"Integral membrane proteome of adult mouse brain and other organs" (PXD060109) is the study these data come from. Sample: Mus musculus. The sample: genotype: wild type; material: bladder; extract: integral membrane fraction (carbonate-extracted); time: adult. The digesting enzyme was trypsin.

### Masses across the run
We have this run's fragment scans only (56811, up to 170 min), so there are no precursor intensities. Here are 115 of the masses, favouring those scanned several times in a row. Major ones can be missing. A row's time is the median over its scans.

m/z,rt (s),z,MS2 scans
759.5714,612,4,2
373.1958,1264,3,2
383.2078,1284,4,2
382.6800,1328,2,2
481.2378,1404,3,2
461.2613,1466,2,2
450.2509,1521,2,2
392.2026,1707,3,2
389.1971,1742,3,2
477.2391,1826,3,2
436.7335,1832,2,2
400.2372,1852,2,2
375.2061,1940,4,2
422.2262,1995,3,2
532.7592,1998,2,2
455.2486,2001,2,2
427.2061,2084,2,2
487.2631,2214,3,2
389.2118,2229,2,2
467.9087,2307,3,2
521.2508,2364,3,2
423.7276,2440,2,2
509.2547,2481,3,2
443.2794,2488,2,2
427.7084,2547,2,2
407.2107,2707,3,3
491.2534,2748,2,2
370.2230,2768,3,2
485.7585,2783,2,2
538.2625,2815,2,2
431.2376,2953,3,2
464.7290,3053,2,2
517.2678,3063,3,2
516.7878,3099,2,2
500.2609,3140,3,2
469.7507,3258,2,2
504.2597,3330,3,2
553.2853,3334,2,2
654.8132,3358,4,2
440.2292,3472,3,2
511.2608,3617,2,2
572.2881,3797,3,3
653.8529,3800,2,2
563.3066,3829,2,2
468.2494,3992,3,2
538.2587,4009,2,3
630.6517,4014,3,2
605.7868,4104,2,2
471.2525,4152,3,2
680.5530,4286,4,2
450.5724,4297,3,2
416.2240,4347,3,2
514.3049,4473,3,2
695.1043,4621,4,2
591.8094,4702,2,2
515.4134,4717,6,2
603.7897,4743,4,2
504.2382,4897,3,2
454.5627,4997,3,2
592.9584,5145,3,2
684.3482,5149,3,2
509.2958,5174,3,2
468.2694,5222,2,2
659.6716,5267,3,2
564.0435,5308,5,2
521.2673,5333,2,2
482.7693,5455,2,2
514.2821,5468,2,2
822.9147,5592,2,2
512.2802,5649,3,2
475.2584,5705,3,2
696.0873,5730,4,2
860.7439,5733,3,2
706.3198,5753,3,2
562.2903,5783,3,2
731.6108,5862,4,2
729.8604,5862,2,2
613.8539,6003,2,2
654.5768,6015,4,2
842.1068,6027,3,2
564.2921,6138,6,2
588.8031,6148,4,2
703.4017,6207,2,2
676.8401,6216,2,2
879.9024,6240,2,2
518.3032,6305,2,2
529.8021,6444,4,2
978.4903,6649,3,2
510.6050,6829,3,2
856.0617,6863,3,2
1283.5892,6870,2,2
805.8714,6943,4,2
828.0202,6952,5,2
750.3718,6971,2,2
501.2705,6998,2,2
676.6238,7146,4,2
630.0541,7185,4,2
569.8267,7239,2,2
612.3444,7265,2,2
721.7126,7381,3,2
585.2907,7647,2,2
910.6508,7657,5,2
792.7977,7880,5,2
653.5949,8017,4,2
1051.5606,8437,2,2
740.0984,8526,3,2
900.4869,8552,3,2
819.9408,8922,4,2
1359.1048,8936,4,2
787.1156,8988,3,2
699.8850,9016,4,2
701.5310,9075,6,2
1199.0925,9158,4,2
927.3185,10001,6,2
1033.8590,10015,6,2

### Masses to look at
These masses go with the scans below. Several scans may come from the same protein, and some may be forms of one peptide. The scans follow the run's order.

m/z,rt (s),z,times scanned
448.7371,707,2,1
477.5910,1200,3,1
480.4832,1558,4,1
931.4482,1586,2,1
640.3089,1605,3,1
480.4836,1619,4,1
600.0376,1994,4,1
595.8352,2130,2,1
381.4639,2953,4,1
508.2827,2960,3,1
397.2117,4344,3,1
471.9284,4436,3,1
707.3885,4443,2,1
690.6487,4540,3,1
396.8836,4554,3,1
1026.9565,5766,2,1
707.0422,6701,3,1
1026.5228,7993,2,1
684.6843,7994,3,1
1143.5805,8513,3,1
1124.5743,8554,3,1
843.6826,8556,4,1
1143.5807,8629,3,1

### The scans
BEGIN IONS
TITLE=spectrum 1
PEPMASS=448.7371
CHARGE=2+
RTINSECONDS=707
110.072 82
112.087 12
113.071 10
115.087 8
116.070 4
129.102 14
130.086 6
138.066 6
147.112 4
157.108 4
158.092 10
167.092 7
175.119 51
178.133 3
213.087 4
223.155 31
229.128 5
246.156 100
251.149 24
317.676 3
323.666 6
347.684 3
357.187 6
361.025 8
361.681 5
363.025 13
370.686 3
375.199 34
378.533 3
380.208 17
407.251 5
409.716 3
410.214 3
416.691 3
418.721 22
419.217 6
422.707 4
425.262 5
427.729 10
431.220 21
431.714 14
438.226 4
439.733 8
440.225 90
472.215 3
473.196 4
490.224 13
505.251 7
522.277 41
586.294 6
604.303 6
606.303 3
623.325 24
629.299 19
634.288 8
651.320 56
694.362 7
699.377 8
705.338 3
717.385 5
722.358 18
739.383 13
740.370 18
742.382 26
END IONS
Ions assigned: 175.119 (y1 +R), 246.156 (y2 +A), 375.199 (y3 +E), 490.224 (y4 +D), 323.666 (y5++ +R), 380.208 (y6++ +L), 251.149 (b2 +HL), 407.251 (b3 +R), 522.277 (b4 +D), 651.320 (b5 +E), 722.358 (b6 +A), 361.681 (b6++), 157.108 (y1-H2O), 158.092 (y1-NH3), 229.128 (y2-NH3), 357.187 (y3-H2O), 472.215 (y4-H2O), 473.196 (y4-NH3), 629.299 (y5-NH3), 742.382 (y6-NH3), 505.251 (b4-NH3), 634.288 (b5-NH3), 223.155 (a2), 623.325 (a5), 694.362 (a6), 439.733 (precursor-H2O++), 440.225 (precursor-NH3++), 110.072 (H immonium), 112.087 (R-NH3 immonium)
Call: HLRDEAR
Certainty: almost certain
From: Synemin (Synm, Q70IV5)

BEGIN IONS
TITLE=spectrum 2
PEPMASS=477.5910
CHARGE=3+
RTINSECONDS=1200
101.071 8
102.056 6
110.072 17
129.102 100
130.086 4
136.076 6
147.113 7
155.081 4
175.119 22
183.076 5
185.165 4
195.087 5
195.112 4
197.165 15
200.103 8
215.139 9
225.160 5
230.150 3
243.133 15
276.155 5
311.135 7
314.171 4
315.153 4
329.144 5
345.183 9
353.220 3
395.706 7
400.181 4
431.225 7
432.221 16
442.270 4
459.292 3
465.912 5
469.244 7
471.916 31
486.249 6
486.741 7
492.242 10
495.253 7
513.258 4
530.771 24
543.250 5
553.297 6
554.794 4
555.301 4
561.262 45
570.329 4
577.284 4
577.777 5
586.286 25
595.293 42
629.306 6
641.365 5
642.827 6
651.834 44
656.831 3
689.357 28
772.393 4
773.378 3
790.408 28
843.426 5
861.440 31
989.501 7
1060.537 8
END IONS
Ions assigned: 175.119 (y1 +R), 432.221 (y3 +QE), 561.262 (y4 +E), 689.357 (y5 +K), 345.183 (y5++), 790.408 (y6 +T), 395.706 (y6++), 861.440 (y7 +A), 431.225 (y7++), 989.501 (y8 +Q), 495.253 (y8++), 1060.537 (y9 +A), 530.771 (y9++), 595.293 (y10++ +E), 651.834 (y11++ +L), 442.270 (b4), 570.329 (b5 +Q), 641.365 (b6 +A), 543.250 (y4-H2O), 772.393 (y6-H2O), 773.378 (y6-NH3), 843.426 (y7-H2O), 486.249 (y8-H2O++), 486.741 (y8-NH3++), 586.286 (y10-H2O++), 642.827 (y11-H2O++), 225.160 (b2-NH3), 353.220 (b3-H2O), 553.297 (b5-NH3), 555.301 (b10-H2O++), 471.916 (precursor-NH3+++), 200.103 (internal-AQ), 215.139 (internal-LE-CO), 230.150 (internal-TK), 243.133 (internal-LE), 311.135 (internal-EAQ-H2O), 314.171 (internal-LEA), 329.144 (internal-EAQ), 400.181 (internal-EAQA), 101.071 (Q immonium), 102.056 (E immonium)
Call: KLEAQATKEQER
Certainty: almost certain
From: Synemin (Synm, Q70IV5)

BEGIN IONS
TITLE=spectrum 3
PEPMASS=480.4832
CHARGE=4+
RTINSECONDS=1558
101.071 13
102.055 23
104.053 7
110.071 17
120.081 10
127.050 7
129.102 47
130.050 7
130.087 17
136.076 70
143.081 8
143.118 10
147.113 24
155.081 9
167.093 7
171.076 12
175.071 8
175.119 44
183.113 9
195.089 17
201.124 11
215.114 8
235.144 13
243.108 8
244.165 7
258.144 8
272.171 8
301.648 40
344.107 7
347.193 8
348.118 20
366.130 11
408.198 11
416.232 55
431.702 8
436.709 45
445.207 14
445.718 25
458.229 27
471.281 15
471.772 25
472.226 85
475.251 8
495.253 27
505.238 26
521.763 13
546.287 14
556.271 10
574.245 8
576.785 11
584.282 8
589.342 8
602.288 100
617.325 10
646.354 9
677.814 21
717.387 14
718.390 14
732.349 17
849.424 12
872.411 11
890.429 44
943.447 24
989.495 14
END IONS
Ions assigned: 175.119 (y1 +R), 505.238 (y4 +SNE), 602.288 (y5 +P), 301.648 (y5++), 195.089 (b2 +GH), 574.245 (b5 +QGH[+57.0215]), 408.198 (b8++ +VAA), 872.411 (b9 +G), 436.709 (b9++), 943.447 (b10 +A), 472.226 (b10++), 521.763 (b11++ +V), 584.282 (y5-H2O), 556.271 (b12-H2O++), 167.093 (a2), 258.144 (internal-AVS), 101.071 (Q immonium), 102.055 (E immonium), 110.071 (H immonium)
Call: GHQGH[+57.0215]VAAGAVSSTPSNER
Certainty: more likely than not
From: Synemin (Synm, Q70IV5), if the peptide is right

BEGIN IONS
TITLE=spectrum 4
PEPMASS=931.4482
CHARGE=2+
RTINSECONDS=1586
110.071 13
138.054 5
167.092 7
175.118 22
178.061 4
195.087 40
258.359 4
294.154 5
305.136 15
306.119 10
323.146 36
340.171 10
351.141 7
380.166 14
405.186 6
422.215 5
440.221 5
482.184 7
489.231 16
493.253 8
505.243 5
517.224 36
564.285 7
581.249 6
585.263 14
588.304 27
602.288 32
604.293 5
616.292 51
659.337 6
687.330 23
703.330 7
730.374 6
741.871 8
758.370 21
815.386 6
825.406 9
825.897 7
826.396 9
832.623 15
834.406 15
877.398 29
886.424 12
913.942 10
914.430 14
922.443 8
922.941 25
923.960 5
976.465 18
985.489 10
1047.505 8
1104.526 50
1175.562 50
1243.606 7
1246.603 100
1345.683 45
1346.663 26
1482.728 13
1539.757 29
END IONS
Ions assigned: 175.118 (y1 +R), 505.243 (y4 +SNE), 602.288 (y5 +P), 703.330 (y6 +T), 877.398 (y8 +SS), 976.465 (y9 +V), 1047.505 (y10 +A), 1104.526 (y11 +G), 1175.562 (y12 +A), 1246.603 (y13 +A), 1345.683 (y14 +V), 1482.728 (y15 +H), 741.871 (y15++), 1539.757 (y16 +G), 834.406 (y17++ +Q), 195.087 (b2 +GH), 323.146 (b3 +Q), 380.166 (b4 +G), 517.224 (b5 +H), 616.292 (b6 +V), 687.330 (b7 +A), 758.370 (b8 +A), 815.386 (b9 +G), 886.424 (b10 +A), 985.489 (b11 +V), 493.253 (b11++), 585.263 (y5-NH3), 825.406 (y17-H2O++), 825.897 (y17-NH3++), 305.136 (b3-H2O), 306.119 (b3-NH3), 167.092 (a2), 489.231 (a5), 659.337 (a7), 730.374 (a8), 922.443 (precursor-H2O++), 922.941 (precursor-NH3++), 294.154 (internal-GHV), 422.215 (internal-QGHV), 110.071 (H immonium), 826.396 (y17-NH3++ isotope)
Call: GHQGHVAAGAVSSTPSNER
Certainty: almost certain
From: Synemin (Synm, Q70IV5)

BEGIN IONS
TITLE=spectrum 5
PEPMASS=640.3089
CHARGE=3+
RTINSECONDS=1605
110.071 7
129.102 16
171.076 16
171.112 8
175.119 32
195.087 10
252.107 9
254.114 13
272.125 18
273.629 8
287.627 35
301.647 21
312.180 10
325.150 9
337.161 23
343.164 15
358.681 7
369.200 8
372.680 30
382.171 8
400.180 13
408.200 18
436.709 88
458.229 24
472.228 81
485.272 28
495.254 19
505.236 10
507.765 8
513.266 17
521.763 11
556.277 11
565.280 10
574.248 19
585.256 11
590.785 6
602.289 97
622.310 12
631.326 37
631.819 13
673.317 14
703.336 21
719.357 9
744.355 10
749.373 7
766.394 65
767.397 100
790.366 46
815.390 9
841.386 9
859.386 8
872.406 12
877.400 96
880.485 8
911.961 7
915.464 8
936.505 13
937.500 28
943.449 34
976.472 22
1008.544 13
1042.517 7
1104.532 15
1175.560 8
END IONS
Ions assigned: 175.119 (y1 +R), 505.236 (y4 +SNE), 602.289 (y5 +P), 301.647 (y5++), 703.336 (y6 +T), 790.366 (y7 +S), 877.400 (y8 +S), 976.472 (y9 +V), 1104.532 (y11 +GA), 1175.560 (y12 +A), 252.107 (b2 +GH[+57.0215]), 574.248 (b5 +QGH), 287.627 (b5++), 673.317 (b6 +V), 337.161 (b6++), 744.355 (b7 +A), 372.680 (b7++), 815.390 (b8 +A), 408.200 (b8++), 872.406 (b9 +G), 436.709 (b9++), 943.449 (b10 +A), 472.228 (b10++), 1042.517 (b11 +V), 521.763 (b11++), 565.280 (b12++ +S), 343.164 (y6-H2O++), 859.386 (y8-H2O), 556.277 (b12-H2O++), 171.112 (internal-VA), 195.087 (internal-GH), 400.180 (internal-TPSN), 110.071 (H immonium)
Call: GH[+57.0215]QGHVAAGAVSSTPSNER
Certainty: less likely
Next best: GHQGH[+57.0215]VAAGAVSSTPSNER, less likely; [+57.0215]-GHQGHVAAGAVSSTPSNER, less likely
From: Synemin (Synm, Q70IV5), if the peptide is right

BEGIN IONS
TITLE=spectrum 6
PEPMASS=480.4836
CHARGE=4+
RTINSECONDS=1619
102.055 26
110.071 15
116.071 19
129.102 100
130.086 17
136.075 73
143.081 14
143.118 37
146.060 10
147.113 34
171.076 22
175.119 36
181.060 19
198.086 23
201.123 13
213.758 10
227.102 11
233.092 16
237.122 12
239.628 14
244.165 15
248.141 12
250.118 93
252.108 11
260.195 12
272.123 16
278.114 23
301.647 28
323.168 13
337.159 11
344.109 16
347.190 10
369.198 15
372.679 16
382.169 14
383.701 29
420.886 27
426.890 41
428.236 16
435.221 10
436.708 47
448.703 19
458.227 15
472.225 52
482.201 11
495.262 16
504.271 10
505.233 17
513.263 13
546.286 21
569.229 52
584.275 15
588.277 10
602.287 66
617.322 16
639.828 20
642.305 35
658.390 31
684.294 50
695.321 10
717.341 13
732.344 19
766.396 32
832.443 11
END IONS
Ions assigned: 175.119 (y1 +R), 505.233 (y4 +SNE), 602.287 (y5 +P), 301.647 (y5++), 588.277 (y12++), 252.108 (b2 +GH[+57.0215]), 337.159 (b6++), 372.679 (b7++ +A), 436.708 (b9++ +AG), 472.225 (b10++ +A), 584.275 (y5-H2O), 102.055 (E immonium), 110.071 (H immonium)
Call: GH[+57.0215]QGHVAAGAVSSTPSNER
Certainty: less likely
Next best: [+57.0215]-GHQGHVAAGAVSSTPSNER, less likely
From: Synemin (Synm, Q70IV5), if the peptide is right

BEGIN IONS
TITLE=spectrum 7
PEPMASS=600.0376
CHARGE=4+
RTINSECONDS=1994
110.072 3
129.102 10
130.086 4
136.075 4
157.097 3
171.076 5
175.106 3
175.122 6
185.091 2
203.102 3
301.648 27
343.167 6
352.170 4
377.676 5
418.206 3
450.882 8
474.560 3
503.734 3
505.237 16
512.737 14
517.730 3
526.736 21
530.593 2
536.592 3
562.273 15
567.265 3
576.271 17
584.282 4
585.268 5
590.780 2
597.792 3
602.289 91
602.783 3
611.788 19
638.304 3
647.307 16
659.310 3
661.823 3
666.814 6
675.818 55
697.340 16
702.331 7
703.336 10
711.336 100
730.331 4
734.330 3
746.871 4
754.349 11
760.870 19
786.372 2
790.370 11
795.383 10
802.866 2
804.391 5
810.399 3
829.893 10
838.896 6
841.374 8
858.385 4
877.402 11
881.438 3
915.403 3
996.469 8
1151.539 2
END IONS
Relative to scan 4, this peptide measures about 535.24 Da heavier. The peaks in common include scan 4's y1, y4, y5, y6 and y8. Shifted by that mass, divided by the ion's charge: scan 4's b2 to 730.331 (b6 here), b3 to 858.385 (b7 here), b4 to 915.403 (b8 here), b6 to 1151.539 (b10 here), b11++ to 760.870 (b15++ here).
Ions assigned: 175.122 (y1 +R), 418.206 (y3 +NE), 505.237 (y4 +S), 602.289 (y5 +P), 301.648 (y5++), 703.336 (y6 +T), 352.170 (y6++), 790.370 (y7 +S), 877.402 (y8 +S), 730.331 (b6), 858.385 (b7 +Q), 915.403 (b8 +G), 526.736 (b9++ +H), 1151.539 (b10 +V), 576.271 (b10++), 611.788 (b11++ +A), 647.307 (b12++ +A), 675.818 (b13++ +G), 450.882 (b13+++), 711.336 (b14++ +A), 474.560 (b14+++), 760.870 (b15++ +V), 804.391 (b16++ +S), 536.592 (b16+++), 584.282 (y5-H2O), 585.268 (y5-NH3), 343.167 (y6-H2O++), 517.730 (b9-H2O++), 567.265 (b10-H2O++), 602.783 (b11-H2O++), 638.304 (b12-H2O++), 666.814 (b13-H2O++), 702.331 (b14-H2O++), 795.383 (b16-H2O++), 838.896 (b17-H2O++), 157.097 (internal-PS-CO), 185.091 (internal-PS), 110.072 (H immonium), 136.075 (Y immonium)
Call: ESYRGHQGHVAAGAVSSTPSNER
Certainty: almost certain
From: Synemin (Synm, Q70IV5)

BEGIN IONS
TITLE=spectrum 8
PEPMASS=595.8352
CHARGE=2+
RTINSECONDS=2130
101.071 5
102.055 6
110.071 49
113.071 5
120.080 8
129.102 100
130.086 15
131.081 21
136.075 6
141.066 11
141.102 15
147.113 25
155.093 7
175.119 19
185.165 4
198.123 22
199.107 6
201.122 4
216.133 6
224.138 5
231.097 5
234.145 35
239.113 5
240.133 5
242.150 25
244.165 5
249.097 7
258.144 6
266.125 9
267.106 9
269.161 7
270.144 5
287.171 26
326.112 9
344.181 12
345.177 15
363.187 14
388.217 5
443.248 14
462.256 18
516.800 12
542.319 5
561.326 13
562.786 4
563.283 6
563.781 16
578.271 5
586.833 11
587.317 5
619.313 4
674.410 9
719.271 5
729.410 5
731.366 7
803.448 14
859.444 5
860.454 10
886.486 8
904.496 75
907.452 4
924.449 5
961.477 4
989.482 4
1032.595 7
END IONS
Ions assigned: 147.113 (y1 +K), 234.145 (y2 +S), 363.187 (y3 +E), 462.256 (y4 +V), 561.326 (y5 +V), 674.410 (y6 +I), 803.448 (y7 +E), 904.496 (y8 +T), 1032.595 (y9 +K), 516.800 (y9++), 287.171 (b2 +[+57.0215]-TK), 388.217 (b3 +T), 729.410 (b6 +EIV), 129.102 (y1-H2O), 130.086 (y1-NH3), 216.133 (y2-H2O), 345.177 (y3-H2O), 886.486 (y8-H2O), 269.161 (b2-H2O), 270.144 (b2-NH3), 131.081 (a1), 586.833 (precursor-H2O++), 587.317 (precursor-NH3++), 231.097 (internal-TE), 344.181 (internal-TEI), 443.248 (internal-TEIV), 102.055 (E immonium)
Call: [+57.0215]-TKTEIVVESK
Certainty: highly likely
From: Synemin (Synm, Q70IV5)

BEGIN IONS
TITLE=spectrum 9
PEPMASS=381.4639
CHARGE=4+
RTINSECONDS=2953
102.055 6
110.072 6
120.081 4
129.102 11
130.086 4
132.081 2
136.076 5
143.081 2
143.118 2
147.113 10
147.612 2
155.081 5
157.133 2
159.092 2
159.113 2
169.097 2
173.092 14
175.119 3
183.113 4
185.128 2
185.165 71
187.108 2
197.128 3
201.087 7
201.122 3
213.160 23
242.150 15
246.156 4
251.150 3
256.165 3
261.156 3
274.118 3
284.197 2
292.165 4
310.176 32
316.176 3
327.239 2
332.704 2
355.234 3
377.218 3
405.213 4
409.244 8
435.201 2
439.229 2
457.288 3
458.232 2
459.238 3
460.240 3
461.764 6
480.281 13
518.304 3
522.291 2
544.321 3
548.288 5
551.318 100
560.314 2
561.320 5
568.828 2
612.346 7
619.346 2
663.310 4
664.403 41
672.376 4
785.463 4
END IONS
Ions assigned: 147.113 (y1 +K), 457.288 (y4 +PGR), 544.321 (y5 +S), 672.376 (y6 +Q), 785.463 (y7 +L), 461.764 (y8++ +H), 518.304 (y9++ +I), 568.828 (y10++ +T), 612.346 (y11++ +S), 201.087 (b2 +AE), 129.102 (y1-H2O), 130.086 (y1-NH3), 560.314 (y10-NH3++), 173.092 (a2), 102.055 (E immonium), 110.072 (H immonium)
Call: AEVSTIHLQSPGRK
Certainty: highly likely
From: Synemin (Synm, Q70IV5)
Another precursor seems to contribute: VLAAVYK [z=2] - 213.160 (b2), 284.197 (b3), 310.176 (y2), 355.234 (b4), 409.244 (y3), 480.281 (y4), 551.318 (y5), 664.403 (y6)

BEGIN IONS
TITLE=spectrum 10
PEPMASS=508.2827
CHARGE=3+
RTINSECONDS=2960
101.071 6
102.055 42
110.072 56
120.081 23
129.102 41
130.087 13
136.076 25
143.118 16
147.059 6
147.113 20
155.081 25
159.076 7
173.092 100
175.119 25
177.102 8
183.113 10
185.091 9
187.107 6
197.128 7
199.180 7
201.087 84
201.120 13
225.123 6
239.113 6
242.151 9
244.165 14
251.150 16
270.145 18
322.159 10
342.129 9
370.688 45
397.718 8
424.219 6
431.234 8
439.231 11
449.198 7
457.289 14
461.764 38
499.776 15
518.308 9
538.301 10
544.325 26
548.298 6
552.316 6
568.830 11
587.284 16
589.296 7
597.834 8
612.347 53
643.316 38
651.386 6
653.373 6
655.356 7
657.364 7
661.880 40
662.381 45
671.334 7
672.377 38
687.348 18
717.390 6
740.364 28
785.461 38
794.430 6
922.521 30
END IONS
Same neutral mass as scan 9, at another charge and at about the same time. Shared peaks include that scan's y4, y5, y6, y7, y8++, y9++, y10++ and y11++.
Ions assigned: 147.113 (y1 +K), 457.289 (y4 +PGR), 544.325 (y5 +S), 672.377 (y6 +Q), 785.461 (y7 +L), 922.521 (y8 +H), 461.764 (y8++), 518.308 (y9++ +I), 568.830 (y10++ +T), 612.347 (y11++ +S), 661.880 (y12++ +V), 201.087 (b2 +AE), 129.102 (y1-H2O), 130.087 (y1-NH3), 655.356 (y6-NH3), 653.373 (y12-NH3++), 717.390 (y13-H2O++), 173.092 (a2), 155.081 (internal-PG), 185.091 (internal-SP), 187.107 (internal-VS), 242.151 (internal-LQ), 251.150 (internal-IH), 439.231 (internal-STIH), 101.071 (Q immonium), 102.055 (E immonium), 110.072 (H immonium), 662.381 (y12++ isotope)
Call: AEVSTIHLQSPGRK
Certainty: almost certain
From: Synemin (Synm, Q70IV5)

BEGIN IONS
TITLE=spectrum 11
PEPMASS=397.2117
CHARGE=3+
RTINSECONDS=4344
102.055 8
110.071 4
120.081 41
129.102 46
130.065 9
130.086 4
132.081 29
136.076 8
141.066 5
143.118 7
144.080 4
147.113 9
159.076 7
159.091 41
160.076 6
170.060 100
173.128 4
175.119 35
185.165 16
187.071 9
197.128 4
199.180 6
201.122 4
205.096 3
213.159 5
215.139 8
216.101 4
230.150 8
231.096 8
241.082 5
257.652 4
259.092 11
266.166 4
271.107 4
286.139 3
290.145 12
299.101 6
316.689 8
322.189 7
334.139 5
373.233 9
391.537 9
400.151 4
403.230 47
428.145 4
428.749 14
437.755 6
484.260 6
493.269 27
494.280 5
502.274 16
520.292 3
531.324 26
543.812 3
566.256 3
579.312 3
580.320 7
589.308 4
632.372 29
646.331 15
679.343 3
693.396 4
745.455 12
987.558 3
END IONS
Ions assigned: 175.119 (y1 +R), 290.145 (y2 +D), 403.230 (y3 +L), 531.324 (y4 +K), 266.166 (y4++), 632.372 (y5 +T), 316.689 (y5++), 745.455 (y6 +L), 373.233 (y6++), 437.755 (y7++ +E), 502.274 (y8++ +E), 257.652 (y4-NH3++), 428.749 (y7-H2O++), 493.269 (y8-H2O++), 391.537 (precursor-NH3+++), 102.055 (E immonium), 159.091 (W immonium)
Call: WEELTKLDR
Certainty: almost certain
From: Synemin (Synm, Q70IV5)

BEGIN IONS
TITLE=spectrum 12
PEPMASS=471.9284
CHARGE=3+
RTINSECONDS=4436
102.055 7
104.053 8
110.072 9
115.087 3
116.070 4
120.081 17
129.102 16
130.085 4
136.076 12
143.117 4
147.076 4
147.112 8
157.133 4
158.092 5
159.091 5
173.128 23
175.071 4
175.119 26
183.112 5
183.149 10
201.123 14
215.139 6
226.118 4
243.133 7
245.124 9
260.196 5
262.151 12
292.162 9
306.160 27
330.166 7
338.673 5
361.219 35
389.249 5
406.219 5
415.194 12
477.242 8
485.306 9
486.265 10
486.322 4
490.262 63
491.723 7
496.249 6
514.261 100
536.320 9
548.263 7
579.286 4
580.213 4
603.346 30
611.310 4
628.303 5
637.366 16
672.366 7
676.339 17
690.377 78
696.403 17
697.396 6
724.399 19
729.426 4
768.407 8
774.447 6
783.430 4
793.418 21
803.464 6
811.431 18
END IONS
Ions assigned: 175.119 (y1 +R), 262.151 (y2 +S), 361.219 (y3 +V), 490.262 (y4 +E), 603.346 (y5 +L), 690.377 (y6 +S), 803.464 (y7 +I), 415.194 (b3 +ERE), 514.261 (b4 +V), 611.310 (b5 +P), 306.160 (b5++), 724.399 (b6 +I), 811.431 (b7 +S), 406.219 (b7++), 158.092 (y1-NH3), 245.124 (y2-NH3), 672.366 (y6-H2O), 496.249 (b4-H2O), 793.418 (b7-H2O), 102.055 (a1), 486.265 (a4), 696.403 (a6), 783.430 (a7), 173.128 (internal-IS-CO), 183.112 (internal-IS-H2O), 201.123 (internal-IS), 215.139 (internal-LE-CO), 243.133 (internal-LE), 330.166 (internal-SLE)
Call: EREVPISLEVSR
Certainty: almost certain
From: Synemin (Synm, Q70IV5)

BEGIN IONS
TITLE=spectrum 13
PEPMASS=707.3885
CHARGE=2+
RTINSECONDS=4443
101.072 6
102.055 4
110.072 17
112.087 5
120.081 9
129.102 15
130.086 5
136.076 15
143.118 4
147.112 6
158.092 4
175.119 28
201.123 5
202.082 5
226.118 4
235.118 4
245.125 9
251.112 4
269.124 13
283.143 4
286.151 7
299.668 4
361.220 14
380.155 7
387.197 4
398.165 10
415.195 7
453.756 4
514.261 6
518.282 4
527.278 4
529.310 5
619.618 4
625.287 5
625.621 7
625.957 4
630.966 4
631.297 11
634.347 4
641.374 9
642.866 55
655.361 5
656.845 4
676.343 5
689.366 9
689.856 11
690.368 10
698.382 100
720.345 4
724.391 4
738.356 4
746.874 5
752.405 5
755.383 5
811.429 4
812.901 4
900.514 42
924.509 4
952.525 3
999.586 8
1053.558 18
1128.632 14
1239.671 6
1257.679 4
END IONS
The same neutral mass as scan 12, in a different charge state and at about the same time. Shared peaks include that scan's b3, b4, b6, b7, y1, y3 and y6.
Ions assigned: 175.119 (y1 +R), 361.220 (y3 +VS), 690.368 (y6 +SLE), 900.514 (y8 +PI), 999.586 (y9 +V), 1128.632 (y10 +E), 642.866 (y11++ +R), 286.151 (b2 +ER), 415.195 (b3 +E), 514.261 (b4 +V), 724.391 (b6 +PI), 811.429 (b7 +S), 924.509 (b8 +L), 1053.558 (b9 +E), 527.278 (b9++), 1239.671 (b11 +VS), 158.092 (y1-NH3), 245.125 (y2-NH3), 634.347 (y11-NH3++), 269.124 (b2-NH3), 398.165 (b3-NH3), 453.756 (b8-H2O++), 518.282 (b9-H2O++), 102.055 (a1), 387.197 (a3), 698.382 (precursor-H2O++), 201.123 (internal-IS), 112.087 (R-NH3 immonium)
Call: EREVPISLEVSR
Certainty: almost certain
From: Synemin (Synm, Q70IV5)

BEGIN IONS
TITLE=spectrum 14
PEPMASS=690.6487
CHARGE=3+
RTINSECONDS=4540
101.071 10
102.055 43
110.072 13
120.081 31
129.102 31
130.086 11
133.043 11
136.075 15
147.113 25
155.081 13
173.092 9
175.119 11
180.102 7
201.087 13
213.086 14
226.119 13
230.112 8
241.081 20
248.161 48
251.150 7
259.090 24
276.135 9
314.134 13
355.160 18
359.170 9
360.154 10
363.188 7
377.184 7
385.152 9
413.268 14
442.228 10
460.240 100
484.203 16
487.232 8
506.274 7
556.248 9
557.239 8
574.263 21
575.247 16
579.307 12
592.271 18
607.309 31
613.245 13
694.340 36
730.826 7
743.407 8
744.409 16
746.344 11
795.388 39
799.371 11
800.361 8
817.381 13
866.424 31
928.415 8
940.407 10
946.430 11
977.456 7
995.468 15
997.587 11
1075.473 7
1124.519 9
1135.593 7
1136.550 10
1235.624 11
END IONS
Ions assigned: 147.113 (y1 +K), 248.161 (y2 +T), 363.188 (y3 +D), 460.240 (y4 +P), 607.309 (y5 +F), 694.340 (y6 +S), 795.388 (y7 +T), 866.424 (y8 +A), 995.468 (y9 +E), 1124.519 (y10 +E), 276.135 (b2 +QF), 377.184 (b3 +T), 592.271 (b5 +QS), 746.344 (b7 +PG), 817.381 (b8 +A), 946.430 (b9 +E), 1075.473 (b10 +E), 129.102 (y1-H2O), 130.086 (y1-NH3), 173.092 (y3-H2O++), 442.228 (y4-H2O), 977.456 (y9-H2O), 730.826 (y14-H2O++), 359.170 (b3-H2O), 360.154 (b3-NH3), 487.232 (b4-H2O), 574.263 (b5-H2O), 575.247 (b5-NH3), 799.371 (b8-H2O), 800.361 (b8-NH3), 928.415 (b9-H2O), 101.071 (a1), 155.081 (internal-PG), 201.087 (internal-AE), 213.086 (internal-PD), 226.119 (internal-PGA), 230.112 (internal-TQ), 241.081 (internal-EE-H2O), 259.090 (internal-EE), 314.134 (internal-PDT), 355.160 (internal-PGAE), 484.203 (internal-PGAEE), 613.245 (internal-PGAEEE), 102.055 (E immonium), 120.081 (F immonium)
Call: QFTQSPGAEEEATSFPDTK
Certainty: almost certain
From: Synemin (Synm, Q70IV5)

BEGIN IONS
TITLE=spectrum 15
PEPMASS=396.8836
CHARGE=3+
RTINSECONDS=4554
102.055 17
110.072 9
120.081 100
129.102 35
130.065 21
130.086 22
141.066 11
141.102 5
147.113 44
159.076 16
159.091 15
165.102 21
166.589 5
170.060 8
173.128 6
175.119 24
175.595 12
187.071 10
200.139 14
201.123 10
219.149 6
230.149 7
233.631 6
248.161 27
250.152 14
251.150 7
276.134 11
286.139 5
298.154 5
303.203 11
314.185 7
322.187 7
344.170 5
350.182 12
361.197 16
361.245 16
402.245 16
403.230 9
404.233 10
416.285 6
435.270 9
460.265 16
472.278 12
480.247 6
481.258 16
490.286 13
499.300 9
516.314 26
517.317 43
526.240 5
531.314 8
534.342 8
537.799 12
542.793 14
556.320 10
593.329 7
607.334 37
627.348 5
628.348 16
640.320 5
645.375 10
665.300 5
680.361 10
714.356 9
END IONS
Ions assigned: 147.113 (y1 +K), 248.161 (y2 +T), 361.245 (y3 +L), 490.286 (y4 +E), 481.258 (y7++ +RWE), 537.799 (y8++ +L), 350.182 (b5++), 129.102 (y1-H2O), 130.086 (y1-NH3), 230.149 (y2-H2O), 472.278 (y4-H2O), 200.139 (a2), 102.055 (E immonium), 159.091 (W immonium)
Call: NLRWEELTK
Certainty: almost certain
From: Synemin (Synm, Q70IV5)

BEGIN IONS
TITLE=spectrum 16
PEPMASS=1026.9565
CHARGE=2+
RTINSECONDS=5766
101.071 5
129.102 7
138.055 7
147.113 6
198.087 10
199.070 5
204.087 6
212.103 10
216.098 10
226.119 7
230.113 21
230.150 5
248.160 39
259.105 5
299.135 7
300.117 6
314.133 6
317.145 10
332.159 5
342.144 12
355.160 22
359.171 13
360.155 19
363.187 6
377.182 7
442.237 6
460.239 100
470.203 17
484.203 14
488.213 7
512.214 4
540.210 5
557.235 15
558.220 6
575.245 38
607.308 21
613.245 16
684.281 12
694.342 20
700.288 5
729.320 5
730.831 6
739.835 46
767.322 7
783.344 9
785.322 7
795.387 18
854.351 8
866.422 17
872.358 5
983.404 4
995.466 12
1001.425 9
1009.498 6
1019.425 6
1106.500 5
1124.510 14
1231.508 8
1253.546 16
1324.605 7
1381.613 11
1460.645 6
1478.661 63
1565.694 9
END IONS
Compared with scan 14, this peptide measures about 17.03 Da lighter. Shared peaks include scan 14's y3, y4, y5, y6, y7, y8, y9 and y10. Shifted by that mass: that scan's b2 to 259.105, b3 to 360.155, b5 to 575.245, b7 to 729.320.
Ions assigned: 147.113 (y1 +K), 248.160 (y2 +T), 363.187 (y3 +D), 460.239 (y4 +P), 607.308 (y5 +F), 694.342 (y6 +S), 795.387 (y7 +T), 866.422 (y8 +A), 995.466 (y9 +E), 1124.510 (y10 +E), 1253.546 (y11 +E), 1381.613 (y13 +GA), 1478.661 (y14 +P), 739.835 (y14++), 1565.694 (y15 +S), 783.344 (y15++), 259.105 (b2 +[-17.0265]-QF), 360.155 (b3 +T), 488.213 (b4 +Q), 575.245 (b5 +S), 729.320 (b7 +PG), 129.102 (y1-H2O), 230.150 (y2-H2O), 1106.500 (y10-H2O), 1460.645 (y14-H2O), 730.831 (y14-H2O++), 342.144 (b3-H2O), 470.203 (b4-H2O), 557.235 (b5-H2O), 558.220 (b5-NH3), 332.159 (a3), 198.087 (internal-QS-H2O), 212.103 (internal-TQ-H2O), 216.098 (internal-QS), 226.119 (internal-PGA), 230.113 (internal-TQ), 299.135 (internal-TQS-H2O), 314.133 (internal-PDT), 317.145 (internal-TQS), 355.160 (internal-PGAE), 359.171 (internal-FTQ-H2O), 377.182 (internal-FTQ), 484.203 (internal-PGAEE), 613.245 (internal-PGAEEE), 101.071 (Q immonium)
Call: [-17.0265]-QFTQSPGAEEEATSFPDTK
Certainty: almost certain
From: Synemin (Synm, Q70IV5)

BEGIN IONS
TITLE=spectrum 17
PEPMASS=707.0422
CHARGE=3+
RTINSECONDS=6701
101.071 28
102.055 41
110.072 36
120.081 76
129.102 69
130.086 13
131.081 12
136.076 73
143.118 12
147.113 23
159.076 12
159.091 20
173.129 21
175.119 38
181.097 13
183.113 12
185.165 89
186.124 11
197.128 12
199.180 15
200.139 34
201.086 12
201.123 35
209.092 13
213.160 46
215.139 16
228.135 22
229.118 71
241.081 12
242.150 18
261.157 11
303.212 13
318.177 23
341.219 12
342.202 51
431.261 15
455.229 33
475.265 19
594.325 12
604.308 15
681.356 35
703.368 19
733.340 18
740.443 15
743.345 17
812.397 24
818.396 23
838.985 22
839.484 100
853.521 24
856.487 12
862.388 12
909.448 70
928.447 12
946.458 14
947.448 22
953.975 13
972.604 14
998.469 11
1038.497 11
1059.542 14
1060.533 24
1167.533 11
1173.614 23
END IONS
Ions assigned: 147.113 (y1 +K), 261.157 (y3 +GG), 131.081 (y3++), 318.177 (y4 +G), 431.261 (y5 +I), 594.325 (y6 +Y), 681.356 (y7 +S), 812.397 (y8 +M), 909.448 (y9 +P), 455.229 (y9++), 1038.497 (y10 +E), 1167.533 (y11 +E), 200.139 (b2 +AK), 853.521 (b8), 129.102 (y1-H2O), 130.086 (y1-NH3), 186.124 (y2-H2O), 183.113 (b2-NH3), 228.135 (internal-IGG), 342.202 (internal-VEI), 102.055 (E immonium), 136.076 (Y immonium)
Call: AKVVNVEIVEEPMSYIGGGK
Certainty: almost certain
From: Synemin (Synm, Q70IV5)

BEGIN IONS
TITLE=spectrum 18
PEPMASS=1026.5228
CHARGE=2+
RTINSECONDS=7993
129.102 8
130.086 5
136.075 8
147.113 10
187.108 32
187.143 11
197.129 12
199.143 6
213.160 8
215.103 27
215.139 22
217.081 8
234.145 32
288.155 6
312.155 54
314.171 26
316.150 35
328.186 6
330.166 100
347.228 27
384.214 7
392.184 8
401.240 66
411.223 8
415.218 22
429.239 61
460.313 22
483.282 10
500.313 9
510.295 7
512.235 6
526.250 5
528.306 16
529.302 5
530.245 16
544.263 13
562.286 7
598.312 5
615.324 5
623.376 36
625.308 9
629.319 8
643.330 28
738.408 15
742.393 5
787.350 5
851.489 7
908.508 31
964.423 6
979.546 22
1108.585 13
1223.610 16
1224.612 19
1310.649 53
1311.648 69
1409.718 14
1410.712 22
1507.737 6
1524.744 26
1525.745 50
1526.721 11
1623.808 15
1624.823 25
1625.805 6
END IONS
Ions assigned: 147.113 (y1 +K), 234.145 (y2 +S), 347.228 (y3 +L), 460.313 (y4 +L), 623.376 (y5 +Y), 738.408 (y6 +D), 851.489 (y7 +L), 908.508 (y8 +G), 979.546 (y9 +A), 1108.585 (y10 +E), 1223.610 (y11 +D), 1310.649 (y12 +S), 1409.718 (y13 +V), 1524.744 (y14 +D), 1623.808 (y15 +V), 215.139 (b2 +LT), 330.166 (b3 +D), 429.239 (b4 +V), 528.306 (b5 +V), 643.330 (b6 +D), 742.393 (b7 +V), 129.102 (y1-H2O), 130.086 (y1-NH3), 197.129 (b2-H2O), 312.155 (b3-H2O), 411.223 (b4-H2O), 510.295 (b5-H2O), 187.143 (a2), 401.240 (a4), 187.108 (internal-VS), 199.143 (internal-VV), 215.103 (internal-DV), 217.081 (internal-TD), 314.171 (internal-DVV), 316.150 (internal-TDV), 392.184 (internal-LDY), 415.218 (internal-TDVV), 136.075 (Y immonium), 1224.612 (y11 isotope), 1311.648 (y12 isotope), 1410.712 (y13 isotope), 1624.823 (y15 isotope)
Call: LTDVVDVSDEAGLDYLLSK
Certainty: almost certain
From: Synemin (Synm, Q70IV5)

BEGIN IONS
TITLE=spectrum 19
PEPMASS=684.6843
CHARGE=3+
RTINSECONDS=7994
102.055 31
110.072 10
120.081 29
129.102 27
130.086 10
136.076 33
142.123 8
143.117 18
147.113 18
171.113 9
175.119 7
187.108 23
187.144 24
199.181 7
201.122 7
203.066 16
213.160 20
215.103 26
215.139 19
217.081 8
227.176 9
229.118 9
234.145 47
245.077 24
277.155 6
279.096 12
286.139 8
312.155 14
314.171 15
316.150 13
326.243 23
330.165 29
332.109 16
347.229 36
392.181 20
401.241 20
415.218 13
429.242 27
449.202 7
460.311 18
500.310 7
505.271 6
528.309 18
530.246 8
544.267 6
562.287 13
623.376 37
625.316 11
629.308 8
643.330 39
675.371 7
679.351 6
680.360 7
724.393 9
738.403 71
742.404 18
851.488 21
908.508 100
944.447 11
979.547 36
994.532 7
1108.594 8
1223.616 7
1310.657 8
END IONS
Same neutral mass as scan 18, at another charge and at about the same time. Shared peaks include scan 18's y5, y6, y7, y8, y9, y10, y11 and y12.
Ions assigned: 147.113 (y1 +K), 234.145 (y2 +S), 347.229 (y3 +L), 460.311 (y4 +L), 623.376 (y5 +Y), 738.403 (y6 +D), 851.488 (y7 +L), 908.508 (y8 +G), 979.547 (y9 +A), 1108.594 (y10 +E), 1223.616 (y11 +D), 1310.657 (y12 +S), 215.139 (b2 +LT), 330.165 (b3 +D), 528.309 (b5 +VV), 643.330 (b6 +D), 742.404 (b7 +V), 129.102 (y1-H2O), 130.086 (y1-NH3), 312.155 (b3-H2O), 625.316 (b6-H2O), 724.393 (b7-H2O), 187.144 (a2), 500.310 (a5), 143.117 (internal-GL-CO), 171.113 (internal-GL), 187.108 (internal-VS), 199.181 (internal-LL-CO), 201.122 (internal-LS), 203.066 (internal-SD), 215.103 (internal-DV), 217.081 (internal-TD), 227.176 (internal-LL), 229.118 (internal-LD), 245.077 (internal-DE), 277.155 (internal-YL), 279.096 (internal-DY), 286.139 (internal-GLD), 314.171 (internal-DVV), 316.150 (internal-TDV), 332.109 (internal-SDE), 392.181 (internal-LDY), 415.218 (internal-TDVV), 449.202 (internal-GLDY), 102.055 (E immonium), 136.076 (Y immonium)
Call: LTDVVDVSDEAGLDYLLSK
Certainty: almost certain
From: Synemin (Synm, Q70IV5)

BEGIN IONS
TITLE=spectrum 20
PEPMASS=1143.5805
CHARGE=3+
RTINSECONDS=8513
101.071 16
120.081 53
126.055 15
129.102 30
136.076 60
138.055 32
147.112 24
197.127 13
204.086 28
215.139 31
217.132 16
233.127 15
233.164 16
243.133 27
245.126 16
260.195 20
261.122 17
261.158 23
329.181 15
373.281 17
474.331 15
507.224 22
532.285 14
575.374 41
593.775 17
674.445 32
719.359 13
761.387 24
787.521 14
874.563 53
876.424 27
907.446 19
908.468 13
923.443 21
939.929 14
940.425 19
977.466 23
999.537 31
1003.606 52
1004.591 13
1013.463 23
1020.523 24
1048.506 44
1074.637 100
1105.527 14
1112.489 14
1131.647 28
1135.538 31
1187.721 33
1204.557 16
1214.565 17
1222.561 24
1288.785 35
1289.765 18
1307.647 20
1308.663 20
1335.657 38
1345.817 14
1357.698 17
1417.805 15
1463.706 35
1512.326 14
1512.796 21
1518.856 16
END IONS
Ions assigned: none
Call: unknown

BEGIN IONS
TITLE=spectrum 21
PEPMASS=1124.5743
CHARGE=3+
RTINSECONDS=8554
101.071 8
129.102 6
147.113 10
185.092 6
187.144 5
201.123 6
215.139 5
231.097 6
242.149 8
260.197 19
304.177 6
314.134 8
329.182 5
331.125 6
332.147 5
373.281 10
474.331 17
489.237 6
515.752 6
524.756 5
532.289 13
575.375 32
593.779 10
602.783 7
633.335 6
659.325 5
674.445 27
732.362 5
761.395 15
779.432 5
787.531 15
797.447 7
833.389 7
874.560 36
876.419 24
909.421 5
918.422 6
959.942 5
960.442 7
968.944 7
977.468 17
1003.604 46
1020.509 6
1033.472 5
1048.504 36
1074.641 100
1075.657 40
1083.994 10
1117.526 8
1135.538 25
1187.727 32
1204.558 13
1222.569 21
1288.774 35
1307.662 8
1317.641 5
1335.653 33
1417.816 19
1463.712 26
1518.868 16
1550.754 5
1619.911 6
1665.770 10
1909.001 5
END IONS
Ions assigned: 147.113 (y1 +K), 260.197 (y2 +L), 373.281 (y3 +I), 187.144 (y3++), 474.331 (y4 +T), 575.375 (y5 +T), 674.445 (y6 +V), 787.531 (y7 +I), 874.560 (y8 +S), 1003.604 (y9 +E), 1074.641 (y10 +A), 1187.727 (y11 +I), 1288.774 (y12 +T), 1417.816 (y13 +E), 1518.868 (y14 +T), 1619.911 (y15 +T), 1909.001 (y18 +SDS), 304.177 (b2 +FR), 532.289 (b4 +LD), 633.335 (b5 +T), 761.395 (b6 +Q), 876.419 (b7 +D), 977.468 (b8 +T), 489.237 (b8++), 1048.504 (b9 +A), 524.756 (b9++), 1135.538 (b10 +S), 1222.569 (b11 +S), 1335.653 (b12 +L), 1463.712 (b13 +Q), 732.362 (b13++), 1550.754 (b14 +S), 1665.770 (b15 +D), 833.389 (b15++), 129.102 (y1-H2O), 960.442 (b8-NH3), 515.752 (b9-H2O++), 1117.526 (b10-H2O), 1204.558 (b11-H2O), 602.783 (b11-H2O++), 1317.641 (b12-H2O), 659.325 (b12-H2O++), 918.422 (b17-H2O++), 968.944 (b18-H2O++), 1033.472 (b19-H2O++), 1083.994 (b20-H2O++), 1020.509 (a9), 1307.662 (a12), 201.123 (internal-SL), 215.139 (internal-TI), 231.097 (internal-TE), 242.149 (internal-LQ), 314.134 (internal-TTE-H2O), 329.182 (internal-SLQ), 331.125 (internal-QSD), 332.147 (internal-TTE), 101.071 (Q immonium)
Call: FRLDTQDTASSLQSDSTTETIAESIVTTILK
Certainty: almost certain
From: Synemin (Synm, Q70IV5)

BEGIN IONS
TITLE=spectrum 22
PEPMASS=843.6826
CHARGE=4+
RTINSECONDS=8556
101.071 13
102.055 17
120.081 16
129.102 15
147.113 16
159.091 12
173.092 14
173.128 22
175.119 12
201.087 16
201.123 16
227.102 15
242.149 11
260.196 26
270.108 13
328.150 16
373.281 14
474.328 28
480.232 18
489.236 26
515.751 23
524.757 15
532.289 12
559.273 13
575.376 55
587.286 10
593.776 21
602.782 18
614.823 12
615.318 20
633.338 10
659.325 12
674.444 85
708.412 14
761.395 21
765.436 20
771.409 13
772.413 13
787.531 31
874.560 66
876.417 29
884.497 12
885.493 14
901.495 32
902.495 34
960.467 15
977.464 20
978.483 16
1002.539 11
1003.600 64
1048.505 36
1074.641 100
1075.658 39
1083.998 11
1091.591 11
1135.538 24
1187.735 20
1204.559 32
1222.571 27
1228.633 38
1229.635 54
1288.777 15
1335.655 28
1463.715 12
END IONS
Same neutral mass as scan 21, at another charge and at about the same time. Shared peaks include scan 21's y5, y6, y7, y8, y9, y10, y11 and y12.
Ions assigned: 147.113 (y1 +K), 260.196 (y2 +L), 373.281 (y3 +I), 474.328 (y4 +T), 575.376 (y5 +T), 674.444 (y6 +V), 787.531 (y7 +I), 874.560 (y8 +S), 1003.600 (y9 +E), 1074.641 (y10 +A), 1187.735 (y11 +I), 1288.777 (y12 +T), 532.289 (b4), 633.338 (b5 +T), 761.395 (b6 +Q), 876.417 (b7 +D), 977.464 (b8 +T), 489.236 (b8++), 1048.505 (b9 +A), 524.757 (b9++), 1135.538 (b10 +S), 1222.571 (b11 +S), 1335.655 (b12 +L), 1463.715 (b13 +Q), 129.102 (y1-H2O), 615.318 (b5-H2O), 480.232 (b8-H2O++), 515.751 (b9-H2O++), 559.273 (b10-H2O++), 1204.559 (b11-H2O), 602.782 (b11-H2O++), 659.325 (b12-H2O++), 1083.998 (b20-H2O++), 173.092 (internal-TA), 173.128 (internal-SL-CO), 201.087 (internal-AE), 201.123 (internal-SL), 242.149 (internal-LQ), 101.071 (Q immonium), 102.055 (E immonium), 120.081 (F immonium)
Call: FRLDTQDTASSLQSDSTTETIAESIVTTILK
Certainty: almost certain
From: Synemin (Synm, Q70IV5)
Another precursor seems to contribute: MGVEAVIALLEATPETPAC[+57.0215]VVSLR [z=3] - 175.119 (y1), 587.286 (b6), 771.409 (b8), 901.495 (y8), 1002.539 (y9), 1228.633 (y11)

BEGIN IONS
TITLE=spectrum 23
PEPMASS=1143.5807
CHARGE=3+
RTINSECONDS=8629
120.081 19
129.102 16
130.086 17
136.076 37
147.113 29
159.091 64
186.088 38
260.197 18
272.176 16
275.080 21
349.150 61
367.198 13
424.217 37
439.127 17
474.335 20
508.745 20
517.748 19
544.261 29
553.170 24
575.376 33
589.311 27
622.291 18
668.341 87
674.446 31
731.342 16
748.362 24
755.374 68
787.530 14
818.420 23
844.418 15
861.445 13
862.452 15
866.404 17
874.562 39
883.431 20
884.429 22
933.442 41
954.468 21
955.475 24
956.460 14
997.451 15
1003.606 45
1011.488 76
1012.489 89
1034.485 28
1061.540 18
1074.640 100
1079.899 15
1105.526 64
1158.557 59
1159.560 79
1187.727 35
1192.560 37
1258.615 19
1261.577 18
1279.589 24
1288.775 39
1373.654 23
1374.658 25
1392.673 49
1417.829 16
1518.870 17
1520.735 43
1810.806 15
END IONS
Ions assigned: 147.113 (y1 +K), 260.197 (y2 +L), 474.335 (y4 +TI), 575.376 (y5 +T), 674.446 (y6 +V), 787.530 (y7 +I), 874.562 (y8 +S), 1003.606 (y9 +E), 1074.640 (y10 +A), 1187.727 (y11 +I), 1288.775 (y12 +T), 1417.829 (y13 +E), 1518.870 (y14 +T), 589.311 (b4), 818.420 (b6 +TQ), 933.442 (b7 +D), 1034.485 (b8 +T), 517.748 (b8++), 1105.526 (b9 +A), 1192.560 (b10 +S), 1279.589 (b11 +S), 1392.673 (b12 +L), 1520.735 (b13 +Q), 129.102 (y1-H2O), 130.086 (y1-NH3), 508.745 (b8-H2O++), 544.261 (b9-H2O++), 1261.577 (b11-H2O), 1374.658 (b12-H2O), 997.451 (b18-H2O++), 120.081 (F immonium)
Call: FRLD[+57.0215]TQDTASSLQSDSTTETIAESIVTTILK
Certainty: less likely
Next best: [+57.0215]-FRLDTQDTASSLQSDSTTETIAESIVTTILK, less likely
From: Synemin (Synm, Q70IV5), if the peptide is right

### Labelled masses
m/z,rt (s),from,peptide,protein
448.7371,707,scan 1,HLRDEAR,Synm
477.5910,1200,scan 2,KLEAQATKEQER,Synm
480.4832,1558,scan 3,GHQGH[+57.0215]VAAGAVSSTPSNER (uncertain),"Synm, if the peptide is right"
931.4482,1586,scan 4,GHQGHVAAGAVSSTPSNER,Synm
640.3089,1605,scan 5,GH[+57.0215]QGHVAAGAVSSTPSNER (only a guess),"Synm, if the peptide is right"
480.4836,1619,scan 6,GH[+57.0215]QGHVAAGAVSSTPSNER (only a guess),"Synm, if the peptide is right"
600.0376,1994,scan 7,ESYRGHQGHVAAGAVSSTPSNER,Synm
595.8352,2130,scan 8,[+57.0215]-TKTEIVVESK,Synm
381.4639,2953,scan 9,AEVSTIHLQSPGRK,Synm
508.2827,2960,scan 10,AEVSTIHLQSPGRK,Synm
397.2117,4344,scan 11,WEELTKLDR,Synm
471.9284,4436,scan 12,EREVPISLEVSR,Synm
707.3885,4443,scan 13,EREVPISLEVSR,Synm
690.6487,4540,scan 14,QFTQSPGAEEEATSFPDTK,Synm
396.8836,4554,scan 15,NLRWEELTK,Synm
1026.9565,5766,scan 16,[-17.0265]-QFTQSPGAEEEATSFPDTK,Synm
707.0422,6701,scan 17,AKVVNVEIVEEPMSYIGGGK,Synm
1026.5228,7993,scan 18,LTDVVDVSDEAGLDYLLSK,Synm
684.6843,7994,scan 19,LTDVVDVSDEAGLDYLLSK,Synm
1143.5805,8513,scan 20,unassigned,-
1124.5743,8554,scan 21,FRLDTQDTASSLQSDSTTETIAESIVTTILK,Synm
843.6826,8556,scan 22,FRLDTQDTASSLQSDSTTETIAESIVTTILK,Synm
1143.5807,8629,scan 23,FRLD[+57.0215]TQDTASSLQSDSTTETIAESIVTTILK (only a guess),"Synm, if the peptide is right"

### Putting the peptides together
- Scans 1, 2, 4, 7, 8, 9, 10, 11, 12, 13, 14, 15, 16, 17, 18, 19, 21 and 22: 13 peptides of Synemin (Synm, Q70IV5). These scans cover residues 471-493, 500-511, 537-548, 557-563, 575-586, 590-603, 620-669, 684-712 and 743-762 of its 1561 residues. Scans 3, 5, 6 and 23 may belong here too.